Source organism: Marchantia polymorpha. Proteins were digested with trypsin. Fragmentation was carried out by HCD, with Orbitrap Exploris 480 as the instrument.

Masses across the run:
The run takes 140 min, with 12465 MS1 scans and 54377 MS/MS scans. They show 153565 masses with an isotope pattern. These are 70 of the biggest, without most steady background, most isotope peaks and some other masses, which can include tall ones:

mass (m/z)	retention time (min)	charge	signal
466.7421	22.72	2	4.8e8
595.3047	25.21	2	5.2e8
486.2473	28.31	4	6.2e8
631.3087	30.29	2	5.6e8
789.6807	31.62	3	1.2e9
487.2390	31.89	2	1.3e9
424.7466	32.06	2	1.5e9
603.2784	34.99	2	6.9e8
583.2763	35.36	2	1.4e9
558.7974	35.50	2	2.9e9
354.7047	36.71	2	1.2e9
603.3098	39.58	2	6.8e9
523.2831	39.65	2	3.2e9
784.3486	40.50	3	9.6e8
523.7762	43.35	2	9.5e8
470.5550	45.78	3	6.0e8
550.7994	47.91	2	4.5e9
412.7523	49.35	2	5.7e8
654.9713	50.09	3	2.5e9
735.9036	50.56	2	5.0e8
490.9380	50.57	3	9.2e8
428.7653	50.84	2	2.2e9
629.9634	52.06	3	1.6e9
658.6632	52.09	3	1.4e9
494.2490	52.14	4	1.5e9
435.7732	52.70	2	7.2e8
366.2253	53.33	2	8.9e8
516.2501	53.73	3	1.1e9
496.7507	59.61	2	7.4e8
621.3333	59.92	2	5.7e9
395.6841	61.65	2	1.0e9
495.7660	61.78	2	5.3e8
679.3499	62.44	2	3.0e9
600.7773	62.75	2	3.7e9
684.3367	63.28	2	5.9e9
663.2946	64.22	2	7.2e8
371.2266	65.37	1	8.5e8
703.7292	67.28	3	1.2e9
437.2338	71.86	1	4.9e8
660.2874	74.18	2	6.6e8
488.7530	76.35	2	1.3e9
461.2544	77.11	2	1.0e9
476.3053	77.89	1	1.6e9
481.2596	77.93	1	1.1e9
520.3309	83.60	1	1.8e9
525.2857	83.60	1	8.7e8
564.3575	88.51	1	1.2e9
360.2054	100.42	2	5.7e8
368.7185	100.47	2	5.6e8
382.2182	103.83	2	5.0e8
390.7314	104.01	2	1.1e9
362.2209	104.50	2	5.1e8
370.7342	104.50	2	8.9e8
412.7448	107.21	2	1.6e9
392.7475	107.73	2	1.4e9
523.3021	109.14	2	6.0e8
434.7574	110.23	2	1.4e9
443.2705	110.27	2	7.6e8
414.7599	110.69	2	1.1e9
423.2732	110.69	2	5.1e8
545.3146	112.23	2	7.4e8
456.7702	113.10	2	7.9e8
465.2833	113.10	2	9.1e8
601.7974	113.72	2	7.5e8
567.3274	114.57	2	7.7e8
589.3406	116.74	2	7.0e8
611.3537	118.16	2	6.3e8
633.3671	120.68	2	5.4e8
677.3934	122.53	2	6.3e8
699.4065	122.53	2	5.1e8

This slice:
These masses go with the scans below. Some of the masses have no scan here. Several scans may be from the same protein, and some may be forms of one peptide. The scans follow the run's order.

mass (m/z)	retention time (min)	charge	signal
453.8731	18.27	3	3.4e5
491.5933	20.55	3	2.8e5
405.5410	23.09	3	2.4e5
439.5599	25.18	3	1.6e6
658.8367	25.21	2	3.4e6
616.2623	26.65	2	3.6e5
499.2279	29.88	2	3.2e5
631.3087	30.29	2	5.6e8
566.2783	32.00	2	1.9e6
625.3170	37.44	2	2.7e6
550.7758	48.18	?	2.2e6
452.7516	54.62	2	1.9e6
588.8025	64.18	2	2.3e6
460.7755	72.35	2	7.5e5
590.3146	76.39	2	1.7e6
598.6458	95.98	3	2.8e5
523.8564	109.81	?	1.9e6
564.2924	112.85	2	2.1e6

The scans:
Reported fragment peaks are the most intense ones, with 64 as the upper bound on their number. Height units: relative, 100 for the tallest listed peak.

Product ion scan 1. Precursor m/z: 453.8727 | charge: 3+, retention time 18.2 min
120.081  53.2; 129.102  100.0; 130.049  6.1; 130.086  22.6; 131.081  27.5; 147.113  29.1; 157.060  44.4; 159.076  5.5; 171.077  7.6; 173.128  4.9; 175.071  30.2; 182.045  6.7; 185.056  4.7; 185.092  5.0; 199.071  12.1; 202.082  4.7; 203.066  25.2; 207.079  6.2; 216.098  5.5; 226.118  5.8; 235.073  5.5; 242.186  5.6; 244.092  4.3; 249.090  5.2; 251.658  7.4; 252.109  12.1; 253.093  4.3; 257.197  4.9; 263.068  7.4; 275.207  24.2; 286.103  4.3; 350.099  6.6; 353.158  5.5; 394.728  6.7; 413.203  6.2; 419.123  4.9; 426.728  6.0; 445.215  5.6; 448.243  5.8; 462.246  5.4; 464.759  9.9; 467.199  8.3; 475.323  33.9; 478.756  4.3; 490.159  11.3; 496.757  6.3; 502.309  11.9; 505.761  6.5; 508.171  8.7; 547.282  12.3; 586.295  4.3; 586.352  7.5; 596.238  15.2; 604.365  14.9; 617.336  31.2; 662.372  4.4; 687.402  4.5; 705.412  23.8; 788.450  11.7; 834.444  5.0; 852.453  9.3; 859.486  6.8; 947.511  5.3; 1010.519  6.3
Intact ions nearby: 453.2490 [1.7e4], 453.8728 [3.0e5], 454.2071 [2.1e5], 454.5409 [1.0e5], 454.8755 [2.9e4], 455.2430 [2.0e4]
Peaks accounted for:
m/z 147.113: y1
m/z 275.207: y2
m/z 475.323: y4
m/z 604.365: y5
m/z 705.412: y6
m/z 852.453: y7
m/z 426.728: y7^2
m/z 462.246: y8^2
m/z 1010.519: y9
m/z 505.761: y9^2
m/z 203.066: b2
m/z 350.099: b3
m/z 508.171: b5
m/z 129.102: y1-H2O
m/z 130.086: y1-NH3
m/z 257.197: y2-H2O
m/z 586.352: y5-H2O
m/z 687.402: y6-H2O
m/z 788.450: y7-CH4SO
m/z 834.444: y7-H2O
m/z 394.728: y7-CH4SO^2
m/z 859.486: y8-CH4SO
m/z 496.757: y9-H2O^2
m/z 185.056: b2-H2O
m/z 286.103: b3-CH4SO
m/z 419.123: b4-H2O
m/z 490.159: b5-H2O
m/z 175.071: a2
Putative IDs:
- SDM[Oxidation]SAM[Oxidation]TESLKK - 0.99

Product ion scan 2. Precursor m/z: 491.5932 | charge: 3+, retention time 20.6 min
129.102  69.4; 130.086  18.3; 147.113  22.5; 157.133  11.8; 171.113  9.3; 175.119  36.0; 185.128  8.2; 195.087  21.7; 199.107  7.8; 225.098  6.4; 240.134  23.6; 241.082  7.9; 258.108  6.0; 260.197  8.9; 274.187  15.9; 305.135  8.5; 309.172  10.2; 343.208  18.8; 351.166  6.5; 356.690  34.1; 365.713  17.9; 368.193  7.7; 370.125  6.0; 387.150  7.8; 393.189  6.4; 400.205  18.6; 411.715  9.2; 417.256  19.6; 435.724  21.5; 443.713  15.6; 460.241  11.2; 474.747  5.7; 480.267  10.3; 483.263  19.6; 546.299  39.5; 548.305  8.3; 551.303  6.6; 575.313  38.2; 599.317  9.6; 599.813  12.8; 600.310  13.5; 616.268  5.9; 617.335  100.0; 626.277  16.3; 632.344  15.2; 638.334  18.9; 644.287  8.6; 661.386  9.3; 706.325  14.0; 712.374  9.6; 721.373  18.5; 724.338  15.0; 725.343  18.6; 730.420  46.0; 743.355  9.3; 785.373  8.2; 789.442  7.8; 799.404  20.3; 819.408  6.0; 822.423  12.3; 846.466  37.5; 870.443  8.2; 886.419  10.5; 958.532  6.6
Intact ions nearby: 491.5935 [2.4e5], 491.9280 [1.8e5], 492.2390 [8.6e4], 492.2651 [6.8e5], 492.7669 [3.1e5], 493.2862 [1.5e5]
Peaks accounted for:
m/z 175.119: y1
m/z 417.256: y3
m/z 546.299: y4
m/z 617.335: y5
m/z 309.172: y5^2
m/z 730.420: y6
m/z 365.713: y6^2
m/z 958.532: y8
m/z 644.287: b5
m/z 743.355: b6
m/z 600.310: y5-NH3
m/z 240.134: b2-H2O
m/z 368.193: b3-H2O
m/z 626.277: b5-H2O
m/z 725.343: b6-H2O
m/z 387.150: internal-QEE
Putative IDs:
- EKQEEVLAENKR - 0.99

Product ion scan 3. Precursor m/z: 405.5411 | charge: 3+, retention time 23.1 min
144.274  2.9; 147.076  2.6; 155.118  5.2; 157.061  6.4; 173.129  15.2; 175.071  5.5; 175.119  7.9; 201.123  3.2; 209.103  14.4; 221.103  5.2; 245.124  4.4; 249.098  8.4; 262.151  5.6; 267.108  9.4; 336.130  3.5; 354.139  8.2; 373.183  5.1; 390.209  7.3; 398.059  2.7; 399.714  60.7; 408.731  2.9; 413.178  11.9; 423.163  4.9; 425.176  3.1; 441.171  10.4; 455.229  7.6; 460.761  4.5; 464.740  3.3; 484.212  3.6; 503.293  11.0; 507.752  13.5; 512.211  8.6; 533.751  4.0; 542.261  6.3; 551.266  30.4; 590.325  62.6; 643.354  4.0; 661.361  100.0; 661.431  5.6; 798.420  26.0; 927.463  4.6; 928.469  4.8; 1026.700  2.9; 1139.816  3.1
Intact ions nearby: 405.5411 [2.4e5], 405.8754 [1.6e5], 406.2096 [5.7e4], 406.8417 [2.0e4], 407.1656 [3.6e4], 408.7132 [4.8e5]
Peaks accounted for:
m/z 175.119: y1
m/z 262.151: y2
m/z 390.209: y3
m/z 503.293: y4
m/z 590.325: y5
m/z 661.361: y6
m/z 798.420: y7
m/z 399.714: y7^2
m/z 927.463: y8
m/z 507.752: y9^2
m/z 551.266: y10^2
m/z 201.123: b2
m/z 245.124: y2-NH3
m/z 373.183: y3-NH3
m/z 643.354: y6-H2O
m/z 455.229: y8-H2O^2
m/z 542.261: y10-H2O^2
m/z 173.129: a2
m/z 147.076: internal-SS-CO
m/z 157.061: internal-SS-H2O
m/z 175.071: internal-SS
m/z 209.103: internal-HA
m/z 249.098: internal-EH-H2O
m/z 267.108: internal-EH
m/z 336.130: internal-SEH-H2O
m/z 354.139: internal-SEH
m/z 425.176: internal-SEHA
m/z 441.171: internal-SSEH
m/z 928.469: y8 13C
Putative IDs:
- LSSEHASLQSR - 0.99

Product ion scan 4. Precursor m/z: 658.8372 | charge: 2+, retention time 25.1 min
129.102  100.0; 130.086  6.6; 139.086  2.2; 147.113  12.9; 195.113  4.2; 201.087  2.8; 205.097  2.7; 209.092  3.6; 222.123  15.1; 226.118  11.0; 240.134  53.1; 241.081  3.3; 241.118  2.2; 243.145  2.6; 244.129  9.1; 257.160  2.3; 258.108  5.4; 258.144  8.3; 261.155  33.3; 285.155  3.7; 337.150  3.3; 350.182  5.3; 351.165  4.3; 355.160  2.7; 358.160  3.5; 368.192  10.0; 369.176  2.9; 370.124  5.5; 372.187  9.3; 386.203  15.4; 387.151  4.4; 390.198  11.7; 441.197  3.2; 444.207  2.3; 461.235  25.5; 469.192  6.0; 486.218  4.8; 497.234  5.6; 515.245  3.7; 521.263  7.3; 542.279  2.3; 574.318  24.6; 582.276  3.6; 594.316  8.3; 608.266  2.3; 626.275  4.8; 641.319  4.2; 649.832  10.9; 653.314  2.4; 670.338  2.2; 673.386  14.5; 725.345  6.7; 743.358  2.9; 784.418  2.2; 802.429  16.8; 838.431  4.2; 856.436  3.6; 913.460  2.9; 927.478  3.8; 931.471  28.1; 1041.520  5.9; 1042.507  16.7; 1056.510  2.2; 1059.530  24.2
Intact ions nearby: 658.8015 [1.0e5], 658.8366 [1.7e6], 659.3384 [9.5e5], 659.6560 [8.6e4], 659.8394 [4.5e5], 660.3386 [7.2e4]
Against scan 2, the neutral mass is about 156.10 Da lighter. The peaks in common include that scan's b6. Shifted by that mass: that scan's y3 to 261.155 (y2 here), y4 to 390.198 (y3 here), y5 to 461.235 (y4 here), y6 to 574.318 (y5 here), y8 to 802.429 (y7 here).
Peaks accounted for:
m/z 147.113: y1
m/z 261.155: y2
m/z 390.198: y3
m/z 461.235: y4
m/z 574.318: y5
m/z 673.386: y6
m/z 802.429: y7
m/z 931.471: y8
m/z 1059.530: y9
m/z 594.316: y10^2
m/z 258.144: b2
m/z 386.203: b3
m/z 515.245: b4
m/z 743.358: b6
m/z 856.436: b7
m/z 927.478: b8
m/z 1056.510: b9
m/z 129.102: y1-H2O
m/z 130.086: y1-NH3
m/z 243.145: y2-H2O
m/z 244.129: y2-NH3
m/z 372.187: y3-H2O
m/z 444.207: y4-NH3
m/z 784.418: y7-H2O
m/z 913.460: y8-H2O
m/z 1041.520: y9-H2O
m/z 1042.507: y9-NH3
m/z 521.263: y9-H2O^2
m/z 240.134: b2-H2O
m/z 241.118: b2-NH3
m/z 368.192: b3-H2O
m/z 369.176: b3-NH3
m/z 497.234: b4-H2O
m/z 626.275: b5-H2O
m/z 725.345: b6-H2O
m/z 838.431: b7-H2O
m/z 649.832: precursor-H2O^2
m/z 201.087: internal-AE
m/z 257.160: internal-KQ
m/z 258.108: internal-QE
m/z 358.160: internal-EEV
m/z 387.151: internal-QEE
m/z 486.218: internal-QEEV
Putative IDs:
- EKQEEVLAENK - 0.99

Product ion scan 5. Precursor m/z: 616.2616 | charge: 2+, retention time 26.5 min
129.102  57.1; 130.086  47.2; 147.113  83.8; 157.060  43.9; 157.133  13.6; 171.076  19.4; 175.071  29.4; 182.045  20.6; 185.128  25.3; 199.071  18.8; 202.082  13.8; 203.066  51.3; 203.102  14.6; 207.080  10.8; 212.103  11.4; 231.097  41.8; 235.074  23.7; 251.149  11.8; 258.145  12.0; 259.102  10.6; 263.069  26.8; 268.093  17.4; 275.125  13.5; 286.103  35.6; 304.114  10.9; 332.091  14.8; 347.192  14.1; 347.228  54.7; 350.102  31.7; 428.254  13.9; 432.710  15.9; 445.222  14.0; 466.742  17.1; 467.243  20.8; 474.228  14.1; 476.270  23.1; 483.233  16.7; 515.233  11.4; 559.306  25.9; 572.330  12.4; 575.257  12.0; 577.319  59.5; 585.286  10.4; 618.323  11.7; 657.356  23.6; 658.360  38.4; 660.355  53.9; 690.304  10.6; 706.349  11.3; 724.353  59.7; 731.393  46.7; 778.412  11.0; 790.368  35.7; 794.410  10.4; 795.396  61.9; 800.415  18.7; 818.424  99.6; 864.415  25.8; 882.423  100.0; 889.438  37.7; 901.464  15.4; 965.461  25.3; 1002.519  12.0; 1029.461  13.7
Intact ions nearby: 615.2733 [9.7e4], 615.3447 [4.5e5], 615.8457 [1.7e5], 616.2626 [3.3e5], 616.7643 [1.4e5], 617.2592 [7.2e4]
Compared with scan 1, the neutral mass is about 128.09 Da lighter. Recurring here: scan 1's b2, b3 and y1. Moved by the same mass: scan 1's y4 to 347.228 (y3 here), y5 to 476.270 (y4 here), y6 to 577.319 (y5 here), y7 to 724.353 (y6 here), y9 to 882.423 (y8 here).
Peaks accounted for:
m/z 147.113: y1
m/z 347.228: y3
m/z 476.270: y4
m/z 577.319: y5
m/z 724.353: y6
m/z 795.396: y7
m/z 882.423: y8
m/z 1029.461: y9
m/z 515.233: y9^2
m/z 203.066: b2
m/z 350.102: b3
m/z 129.102: y1-H2O
m/z 130.086: y1-NH3
m/z 559.306: y5-H2O
m/z 660.355: y6-CH4SO
m/z 706.349: y6-H2O
m/z 731.393: y7-CH4SO
m/z 818.424: y8-CH4SO
m/z 864.415: y8-H2O
m/z 432.710: y8-H2O^2
m/z 965.461: y9-CH4SO
m/z 483.233: y9-CH4SO^2
m/z 286.103: b3-CH4SO
m/z 332.091: b3-H2O
m/z 175.071: a2
m/z 203.102: internal-TE-CO
m/z 207.080: internal-M[Oxidation]S-CO
m/z 231.097: internal-TE
m/z 235.074: internal-M[Oxidation]S
m/z 263.069: internal-DM[Oxidation]
Putative IDs:
- SDM[Oxidation]SAM[Oxidation]TESLK - 0.99

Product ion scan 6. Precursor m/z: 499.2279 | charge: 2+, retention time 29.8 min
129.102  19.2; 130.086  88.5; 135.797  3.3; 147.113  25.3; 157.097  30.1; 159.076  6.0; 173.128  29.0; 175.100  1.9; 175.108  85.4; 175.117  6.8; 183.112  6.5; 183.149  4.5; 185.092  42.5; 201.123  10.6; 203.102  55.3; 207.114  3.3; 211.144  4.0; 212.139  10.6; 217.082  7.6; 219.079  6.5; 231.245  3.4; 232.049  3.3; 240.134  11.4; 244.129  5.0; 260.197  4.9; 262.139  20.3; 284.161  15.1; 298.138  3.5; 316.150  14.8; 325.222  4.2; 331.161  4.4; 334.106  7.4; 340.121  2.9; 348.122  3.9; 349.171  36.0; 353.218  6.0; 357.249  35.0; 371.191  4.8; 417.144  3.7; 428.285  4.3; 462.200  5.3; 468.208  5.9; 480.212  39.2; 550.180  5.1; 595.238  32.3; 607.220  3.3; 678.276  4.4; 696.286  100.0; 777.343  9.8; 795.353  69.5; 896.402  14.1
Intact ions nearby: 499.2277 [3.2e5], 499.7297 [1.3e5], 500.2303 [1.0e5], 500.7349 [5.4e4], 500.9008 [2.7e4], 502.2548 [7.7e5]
Peaks accounted for:
m/z 147.113: y1
m/z 262.139: y2
m/z 349.171: y3
m/z 480.212: y4
m/z 595.238: y5
m/z 696.286: y6
m/z 795.353: y7
m/z 896.402: y8
m/z 203.102: b2
m/z 129.102: y1-H2O
m/z 130.086: y1-NH3
m/z 244.129: y2-H2O
m/z 331.161: y3-H2O
m/z 462.200: y4-H2O
m/z 678.276: y6-H2O
m/z 777.343: y7-H2O
m/z 185.092: b2-H2O
m/z 284.161: b3-H2O
m/z 175.108: a2
m/z 173.128: internal-TV-CO
m/z 183.112: internal-TV-H2O
m/z 201.123: internal-TV
m/z 217.082: internal-TD
m/z 219.079: internal-MS
m/z 298.138: internal-VTD-H2O
m/z 316.150: internal-VTD
m/z 334.106: internal-DMS
m/z 348.122: internal-TDM
Putative IDs:
- TTVTDMSDK - 0.99

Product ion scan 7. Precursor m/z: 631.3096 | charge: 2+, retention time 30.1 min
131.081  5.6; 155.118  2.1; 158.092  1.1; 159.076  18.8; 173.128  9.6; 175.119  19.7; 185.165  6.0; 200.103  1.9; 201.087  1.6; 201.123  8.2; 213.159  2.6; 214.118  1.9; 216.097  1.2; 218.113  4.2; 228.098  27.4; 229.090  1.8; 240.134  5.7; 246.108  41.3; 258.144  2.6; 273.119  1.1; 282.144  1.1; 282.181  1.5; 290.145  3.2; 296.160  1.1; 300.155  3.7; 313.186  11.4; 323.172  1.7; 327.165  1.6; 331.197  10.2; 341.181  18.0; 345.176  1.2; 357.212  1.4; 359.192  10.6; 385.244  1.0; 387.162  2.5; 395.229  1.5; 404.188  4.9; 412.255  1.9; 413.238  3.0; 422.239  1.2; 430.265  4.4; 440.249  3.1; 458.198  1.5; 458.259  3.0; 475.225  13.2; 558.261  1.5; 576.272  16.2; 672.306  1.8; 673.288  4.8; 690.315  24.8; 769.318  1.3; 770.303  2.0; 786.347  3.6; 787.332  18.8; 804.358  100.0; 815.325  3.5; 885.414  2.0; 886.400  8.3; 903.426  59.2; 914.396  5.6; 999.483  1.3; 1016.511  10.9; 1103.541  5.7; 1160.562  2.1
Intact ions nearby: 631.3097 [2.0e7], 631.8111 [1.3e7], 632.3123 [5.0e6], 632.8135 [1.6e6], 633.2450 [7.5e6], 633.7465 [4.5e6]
Peaks accounted for: nothing assigned
Putative IDs: unassigned

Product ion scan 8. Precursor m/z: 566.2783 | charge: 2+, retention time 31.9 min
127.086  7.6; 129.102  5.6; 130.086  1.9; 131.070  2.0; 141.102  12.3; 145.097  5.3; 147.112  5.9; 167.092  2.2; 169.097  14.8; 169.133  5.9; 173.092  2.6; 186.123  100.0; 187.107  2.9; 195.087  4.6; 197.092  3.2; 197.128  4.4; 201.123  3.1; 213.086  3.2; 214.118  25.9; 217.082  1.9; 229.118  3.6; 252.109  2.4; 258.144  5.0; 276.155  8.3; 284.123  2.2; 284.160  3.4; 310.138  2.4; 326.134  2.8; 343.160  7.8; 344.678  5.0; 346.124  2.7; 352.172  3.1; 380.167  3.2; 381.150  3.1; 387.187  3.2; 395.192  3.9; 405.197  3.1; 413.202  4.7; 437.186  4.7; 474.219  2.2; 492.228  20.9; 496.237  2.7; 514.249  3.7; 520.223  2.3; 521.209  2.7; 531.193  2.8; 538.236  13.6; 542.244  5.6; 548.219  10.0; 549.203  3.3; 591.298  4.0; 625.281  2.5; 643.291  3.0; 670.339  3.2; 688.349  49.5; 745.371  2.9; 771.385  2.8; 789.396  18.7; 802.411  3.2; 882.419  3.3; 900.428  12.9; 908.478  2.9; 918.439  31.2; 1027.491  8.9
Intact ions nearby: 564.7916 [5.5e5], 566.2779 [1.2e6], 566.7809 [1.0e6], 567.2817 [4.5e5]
Peaks accounted for:
m/z 147.112: y1
m/z 276.155: y2
m/z 405.197: y3
m/z 492.228: y4
m/z 591.298: y5
m/z 688.349: y6
m/z 344.678: y6^2
m/z 789.396: y7
m/z 918.439: y8
m/z 214.118: b2
m/z 343.160: b3
m/z 129.102: y1-H2O
m/z 130.086: y1-NH3
m/z 258.144: y2-H2O
m/z 387.187: y3-H2O
m/z 474.219: y4-H2O
m/z 670.339: y6-H2O
m/z 771.385: y7-H2O
m/z 900.428: y8-H2O
m/z 197.092: b2-NH3
m/z 326.134: b3-NH3
m/z 186.123: a2
m/z 169.097: internal-VS-H2O
m/z 169.133: internal-PV-CO
m/z 187.107: internal-VS
m/z 197.128: internal-PV
m/z 201.123: internal-VE-CO
m/z 217.082: internal-SE
m/z 229.118: internal-VE
m/z 284.160: internal-PVS
m/z 346.124: internal-SEE
m/z 413.202: internal-PVSE
m/z 542.244: internal-PVSEE
Putative IDs:
- NVETPVSEEK - 0.99

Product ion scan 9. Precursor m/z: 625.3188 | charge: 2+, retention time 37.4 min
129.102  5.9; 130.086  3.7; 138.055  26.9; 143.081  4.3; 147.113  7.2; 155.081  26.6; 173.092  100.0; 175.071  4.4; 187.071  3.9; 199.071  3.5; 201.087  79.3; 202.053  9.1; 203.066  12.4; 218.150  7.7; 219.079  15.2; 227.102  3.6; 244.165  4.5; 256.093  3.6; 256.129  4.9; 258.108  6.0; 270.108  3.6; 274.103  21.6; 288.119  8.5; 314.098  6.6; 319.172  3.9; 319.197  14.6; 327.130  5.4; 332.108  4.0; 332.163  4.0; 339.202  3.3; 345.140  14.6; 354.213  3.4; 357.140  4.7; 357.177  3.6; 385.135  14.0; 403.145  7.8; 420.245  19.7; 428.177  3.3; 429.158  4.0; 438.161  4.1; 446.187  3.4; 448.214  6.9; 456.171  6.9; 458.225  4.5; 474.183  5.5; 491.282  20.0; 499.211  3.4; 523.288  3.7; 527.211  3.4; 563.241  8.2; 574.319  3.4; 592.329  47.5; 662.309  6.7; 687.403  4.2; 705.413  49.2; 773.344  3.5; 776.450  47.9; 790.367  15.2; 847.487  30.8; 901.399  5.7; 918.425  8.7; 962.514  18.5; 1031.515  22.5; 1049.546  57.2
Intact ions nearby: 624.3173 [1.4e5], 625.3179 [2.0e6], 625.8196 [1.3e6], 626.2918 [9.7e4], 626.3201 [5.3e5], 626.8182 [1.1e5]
Peaks accounted for:
m/z 147.113: y1
m/z 218.150: y2
m/z 319.197: y3
m/z 420.245: y4
m/z 491.282: y5
m/z 592.329: y6
m/z 705.413: y7
m/z 776.450: y8
m/z 847.487: y9
m/z 962.514: y10
m/z 1049.546: y11
m/z 201.087: b2
m/z 288.119: b3
m/z 403.145: b4
m/z 474.183: b5
m/z 129.102: y1-H2O
m/z 130.086: y1-NH3
m/z 574.319: y6-H2O
m/z 687.403: y7-H2O
m/z 270.108: b3-H2O
m/z 385.135: b4-H2O
m/z 456.171: b5-H2O
m/z 527.211: b6-H2O
m/z 173.092: a2
m/z 446.187: a5
m/z 143.081: internal-AA
m/z 175.071: internal-SD-CO
m/z 187.071: internal-DA
m/z 203.066: internal-SD
m/z 256.093: internal-SDA-H2O
m/z 258.108: internal-DAA
m/z 274.103: internal-SDA
m/z 314.098: internal-ESD-H2O
m/z 332.108: internal-ESD
m/z 345.140: internal-SDAA
Putative IDs:
- AESDAALTATTAK - 0.99

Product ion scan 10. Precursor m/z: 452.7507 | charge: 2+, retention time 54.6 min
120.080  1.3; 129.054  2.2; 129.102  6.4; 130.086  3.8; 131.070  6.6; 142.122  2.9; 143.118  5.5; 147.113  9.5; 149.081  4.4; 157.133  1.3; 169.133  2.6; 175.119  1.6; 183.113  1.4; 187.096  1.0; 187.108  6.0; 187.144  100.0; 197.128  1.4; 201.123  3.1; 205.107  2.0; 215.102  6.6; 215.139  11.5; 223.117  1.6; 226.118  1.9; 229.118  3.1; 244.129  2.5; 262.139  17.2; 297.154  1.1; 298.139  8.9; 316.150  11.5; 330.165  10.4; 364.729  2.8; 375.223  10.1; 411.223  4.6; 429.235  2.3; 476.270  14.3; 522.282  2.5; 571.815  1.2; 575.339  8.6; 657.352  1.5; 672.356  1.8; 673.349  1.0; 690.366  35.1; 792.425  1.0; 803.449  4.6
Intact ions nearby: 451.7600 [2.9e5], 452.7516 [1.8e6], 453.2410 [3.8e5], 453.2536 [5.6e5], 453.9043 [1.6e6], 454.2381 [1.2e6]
Peaks accounted for:
m/z 147.113: y1
m/z 262.139: y2
m/z 375.223: y3
m/z 476.270: y4
m/z 575.339: y5
m/z 690.366: y6
m/z 803.449: y7
m/z 215.139: b2
m/z 330.165: b3
m/z 429.235: b4
m/z 129.102: y1-H2O
m/z 130.086: y1-NH3
m/z 244.129: y2-H2O
m/z 672.356: y6-H2O
m/z 197.128: b2-H2O
m/z 411.223: b4-H2O
m/z 187.144: a2
m/z 183.113: internal-VT-H2O
m/z 187.108: internal-DV-CO
m/z 201.123: internal-VT
m/z 215.102: internal-DV
m/z 229.118: internal-LD
m/z 298.139: internal-DVT-H2O
m/z 316.150: internal-DVT
Putative IDs:
- TLDVTLDK - 0.99

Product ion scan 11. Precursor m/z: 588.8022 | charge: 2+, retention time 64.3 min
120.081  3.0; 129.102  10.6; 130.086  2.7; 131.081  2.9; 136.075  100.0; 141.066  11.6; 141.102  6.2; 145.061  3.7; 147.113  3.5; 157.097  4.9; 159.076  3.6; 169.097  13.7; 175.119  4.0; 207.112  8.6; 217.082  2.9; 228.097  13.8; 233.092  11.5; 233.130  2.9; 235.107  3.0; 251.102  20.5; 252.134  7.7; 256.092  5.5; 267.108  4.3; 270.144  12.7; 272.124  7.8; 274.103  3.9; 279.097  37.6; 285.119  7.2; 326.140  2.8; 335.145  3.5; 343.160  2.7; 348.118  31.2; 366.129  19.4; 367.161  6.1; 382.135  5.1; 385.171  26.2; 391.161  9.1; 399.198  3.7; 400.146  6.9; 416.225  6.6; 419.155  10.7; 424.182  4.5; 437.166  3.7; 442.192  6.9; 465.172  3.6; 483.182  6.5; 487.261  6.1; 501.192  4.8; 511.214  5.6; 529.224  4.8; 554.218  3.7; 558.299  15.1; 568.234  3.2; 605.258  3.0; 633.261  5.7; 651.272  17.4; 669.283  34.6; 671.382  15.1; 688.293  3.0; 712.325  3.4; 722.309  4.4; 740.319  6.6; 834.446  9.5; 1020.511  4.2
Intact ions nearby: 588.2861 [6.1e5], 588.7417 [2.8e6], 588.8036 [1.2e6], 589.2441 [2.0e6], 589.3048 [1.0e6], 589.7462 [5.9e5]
Peaks accounted for:
m/z 175.119: y1
m/z 416.225: y4
m/z 487.261: y5
m/z 558.299: y6
m/z 671.382: y7
m/z 834.446: y8
m/z 1020.511: y10
m/z 157.097: b2
m/z 272.124: b3
m/z 343.160: b4
m/z 399.198: y4-NH3
m/z 129.102: a2
m/z 136.075: imm. Y
Putative IDs:
- GVDAYLAAPGSR - 0.99

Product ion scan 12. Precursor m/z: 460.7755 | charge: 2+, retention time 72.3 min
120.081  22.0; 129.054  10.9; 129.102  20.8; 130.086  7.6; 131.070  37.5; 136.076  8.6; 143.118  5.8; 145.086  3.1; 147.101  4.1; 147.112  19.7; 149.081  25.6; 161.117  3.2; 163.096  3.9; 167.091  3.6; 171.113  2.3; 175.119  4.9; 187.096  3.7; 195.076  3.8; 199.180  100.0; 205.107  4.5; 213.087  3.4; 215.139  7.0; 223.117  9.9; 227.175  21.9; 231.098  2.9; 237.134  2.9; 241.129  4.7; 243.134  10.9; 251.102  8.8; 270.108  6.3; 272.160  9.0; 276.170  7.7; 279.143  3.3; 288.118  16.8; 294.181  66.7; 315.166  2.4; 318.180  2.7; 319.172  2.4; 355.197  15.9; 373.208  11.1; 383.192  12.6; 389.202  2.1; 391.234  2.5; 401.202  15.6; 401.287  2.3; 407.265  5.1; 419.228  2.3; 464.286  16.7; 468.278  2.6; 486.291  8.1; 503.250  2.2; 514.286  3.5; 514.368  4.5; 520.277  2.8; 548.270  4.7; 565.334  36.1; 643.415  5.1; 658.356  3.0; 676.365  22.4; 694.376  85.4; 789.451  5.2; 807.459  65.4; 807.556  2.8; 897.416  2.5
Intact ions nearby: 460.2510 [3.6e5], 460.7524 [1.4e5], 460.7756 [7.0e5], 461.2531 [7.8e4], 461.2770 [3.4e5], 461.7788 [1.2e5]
Peaks accounted for:
m/z 147.112: y1
m/z 294.181: y2
m/z 407.265: y3
m/z 464.286: y4
m/z 565.334: y5
m/z 694.376: y6
m/z 807.459: y7
m/z 227.175: b2
m/z 514.286: b5
m/z 129.102: y1-H2O
m/z 130.086: y1-NH3
m/z 276.170: y2-H2O
m/z 676.365: y6-H2O
m/z 789.451: y7-H2O
m/z 199.180: a2
m/z 486.291: a5
m/z 143.118: internal-GI-CO
m/z 171.113: internal-GI
m/z 213.087: internal-ET-H2O
m/z 215.139: internal-LE-CO
m/z 231.098: internal-ET
m/z 243.134: internal-LE
m/z 270.108: internal-ETG-H2O
m/z 272.160: internal-TGI
m/z 288.118: internal-ETG
m/z 318.180: internal-GIF
m/z 401.202: internal-LETG
m/z 419.228: internal-TGIF
m/z 120.081: imm. F
Putative IDs:
- ILETGIFK - 0.99

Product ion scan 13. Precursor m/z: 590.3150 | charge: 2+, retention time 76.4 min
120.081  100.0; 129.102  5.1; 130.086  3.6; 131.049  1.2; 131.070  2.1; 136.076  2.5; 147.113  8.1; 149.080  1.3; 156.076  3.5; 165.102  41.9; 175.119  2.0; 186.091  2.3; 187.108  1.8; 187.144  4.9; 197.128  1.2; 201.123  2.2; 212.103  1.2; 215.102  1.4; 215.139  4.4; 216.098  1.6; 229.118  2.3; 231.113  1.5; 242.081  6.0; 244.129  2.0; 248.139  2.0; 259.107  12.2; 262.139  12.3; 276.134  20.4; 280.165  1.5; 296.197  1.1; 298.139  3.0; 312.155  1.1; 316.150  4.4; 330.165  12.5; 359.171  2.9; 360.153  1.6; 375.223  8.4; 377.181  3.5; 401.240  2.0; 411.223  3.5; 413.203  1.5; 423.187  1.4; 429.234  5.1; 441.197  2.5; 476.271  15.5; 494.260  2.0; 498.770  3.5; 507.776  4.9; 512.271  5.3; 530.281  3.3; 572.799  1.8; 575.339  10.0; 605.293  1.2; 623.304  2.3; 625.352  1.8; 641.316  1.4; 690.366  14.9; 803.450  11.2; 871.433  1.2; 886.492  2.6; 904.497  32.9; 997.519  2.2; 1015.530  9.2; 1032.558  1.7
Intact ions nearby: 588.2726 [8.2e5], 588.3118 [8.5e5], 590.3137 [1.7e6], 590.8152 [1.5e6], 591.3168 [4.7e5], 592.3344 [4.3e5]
Compared with scan 10, this peptide measures about 275.13 Da heavier. Recurring here: scan 10's y1, y2, y3, y4, y5, y6 and y7. Shifted by that mass: that scan's b3 to 605.293 (b5 here).
Peaks accounted for:
m/z 147.113: y1
m/z 262.139: y2
m/z 375.223: y3
m/z 476.271: y4
m/z 575.339: y5
m/z 690.366: y6
m/z 803.450: y7
m/z 904.497: y8
m/z 1032.558: y9
m/z 276.134: b2
m/z 377.181: b3
m/z 605.293: b5
m/z 129.102: y1-H2O
m/z 130.086: y1-NH3
m/z 244.129: y2-H2O
m/z 886.492: y8-H2O
m/z 1015.530: y9-NH3
m/z 507.776: y9-H2O^2
m/z 259.107: b2-NH3
m/z 359.171: b3-H2O
m/z 360.153: b3-NH3
m/z 248.139: a2
m/z 187.108: internal-DV-CO
m/z 187.144: internal-TL-CO
m/z 197.128: internal-TL-H2O
m/z 201.123: internal-VT
m/z 215.102: internal-DV
m/z 215.139: internal-TL
m/z 229.118: internal-LD
m/z 298.139: internal-DVT-H2O
m/z 312.155: internal-TLD-H2O
m/z 316.150: internal-DVT
m/z 330.165: internal-TLD
m/z 429.234: internal-TLDV
m/z 120.081: imm. F
Putative IDs:
- FQTLDVTLDK - 0.99

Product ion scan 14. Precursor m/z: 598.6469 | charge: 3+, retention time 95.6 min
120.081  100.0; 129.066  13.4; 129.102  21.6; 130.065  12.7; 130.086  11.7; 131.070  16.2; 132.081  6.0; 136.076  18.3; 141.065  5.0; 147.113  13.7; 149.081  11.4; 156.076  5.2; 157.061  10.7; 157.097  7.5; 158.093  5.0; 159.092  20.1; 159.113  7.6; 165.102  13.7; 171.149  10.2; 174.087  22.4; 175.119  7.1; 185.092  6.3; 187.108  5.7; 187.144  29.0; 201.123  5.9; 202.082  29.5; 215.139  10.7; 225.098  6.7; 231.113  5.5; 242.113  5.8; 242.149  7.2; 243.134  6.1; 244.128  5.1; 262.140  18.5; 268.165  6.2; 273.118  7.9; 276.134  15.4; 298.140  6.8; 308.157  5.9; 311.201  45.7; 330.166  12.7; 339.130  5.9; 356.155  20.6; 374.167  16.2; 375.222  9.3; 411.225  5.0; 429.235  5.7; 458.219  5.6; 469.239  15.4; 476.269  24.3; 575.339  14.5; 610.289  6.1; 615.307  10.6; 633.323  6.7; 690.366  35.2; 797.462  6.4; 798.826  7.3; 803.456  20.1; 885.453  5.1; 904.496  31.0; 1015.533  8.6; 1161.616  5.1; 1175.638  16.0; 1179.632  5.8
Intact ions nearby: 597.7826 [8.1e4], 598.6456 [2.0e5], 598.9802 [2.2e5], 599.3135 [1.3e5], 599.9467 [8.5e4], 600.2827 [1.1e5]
Compared with scan 13, this peptide measures about 614.30 Da heavier. The peaks in common include that scan's y1, y2, y3, y4, y5, y6, y7 and y8.
Peaks accounted for:
m/z 147.113: y1
m/z 262.140: y2
m/z 375.222: y3
m/z 476.269: y4
m/z 575.339: y5
m/z 690.366: y6
m/z 803.456: y7
m/z 904.496: y8
m/z 1179.632: y10
m/z 202.082: b2
m/z 273.118: b3
m/z 374.167: b4
m/z 615.307: b6
m/z 129.102: y1-H2O
m/z 130.086: y1-NH3
m/z 244.128: y2-H2O
m/z 1015.533: y9-NH3
m/z 1161.616: y10-H2O
m/z 356.155: b4-H2O
m/z 469.239: b5-H2O
m/z 174.087: a2
m/z 187.144: internal-TI-CO
m/z 201.123: internal-VT
m/z 215.139: internal-TI
m/z 242.149: internal-IQ
m/z 276.134: internal-QF
m/z 330.166: internal-TLD
m/z 429.235: internal-TLDV
m/z 120.081: imm. F
Putative IDs:
- NSATIQFQTLDVTLDK - 0.99

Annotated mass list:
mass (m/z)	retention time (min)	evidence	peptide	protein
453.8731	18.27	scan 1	SDM[Oxidation]SAM[Oxidation]TESLKK	KRR-R motif-containing protein 1 (A0A176WM02)
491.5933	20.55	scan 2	EKQEEVLAENKR	KRR-R motif-containing protein 1 (A0A176WM02)
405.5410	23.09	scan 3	LSSEHASLQSR	GB1/RHD3-type G domain-containing protein (A0AAF6BDQ5)
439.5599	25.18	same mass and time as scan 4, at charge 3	EKQEEVLAENK	KRR-R motif-containing protein 1 (A0A176WM02)
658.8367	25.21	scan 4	EKQEEVLAENK	KRR-R motif-containing protein 1 (A0A176WM02)
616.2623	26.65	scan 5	SDM[Oxidation]SAM[Oxidation]TESLK	KRR-R motif-containing protein 1 (A0A176WM02)
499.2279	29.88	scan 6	TTVTDMSDK	Uncharacterized protein (A0A2R6WC40)
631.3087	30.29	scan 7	unknown	-
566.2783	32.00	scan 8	NVETPVSEEK	KRR-R motif-containing protein 1 (A0A176WM02)
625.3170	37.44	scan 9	AESDAALTATTAK	Uncharacterized protein (A0A2R6WC40)
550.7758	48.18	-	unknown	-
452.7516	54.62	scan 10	TLDVTLDK	Uncharacterized protein (A0A2R6WC40)
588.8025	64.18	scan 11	GVDAYLAAPGSR	KRR-R motif-containing protein 1 (A0A176WM02)
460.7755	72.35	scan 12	ILETGIFK	Protein SCAI (A0A176WGX8)
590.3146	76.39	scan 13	FQTLDVTLDK	Uncharacterized protein (A0A2R6WC40)
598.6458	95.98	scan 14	NSATIQFQTLDVTLDK	Uncharacterized protein (A0A2R6WC40)
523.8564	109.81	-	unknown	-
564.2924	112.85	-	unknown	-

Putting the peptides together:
- Scans 1, 2, 4, 5, 8 and 11: 6 peptides of KRR-R motif-containing protein 1 (AXG93_4689s1300, A0A176WM02). These scans cover residues 309-320, 352-363, 379-390 and 405-414 of its 425 residues.
- Scans 6, 9, 10, 13 and 14: 5 peptides of Uncharacterized protein (MARPO_0112s0050, A0A2R6WC40). These scans cover residues 342-357, 387-395 and 537-549 of its 1076 residues.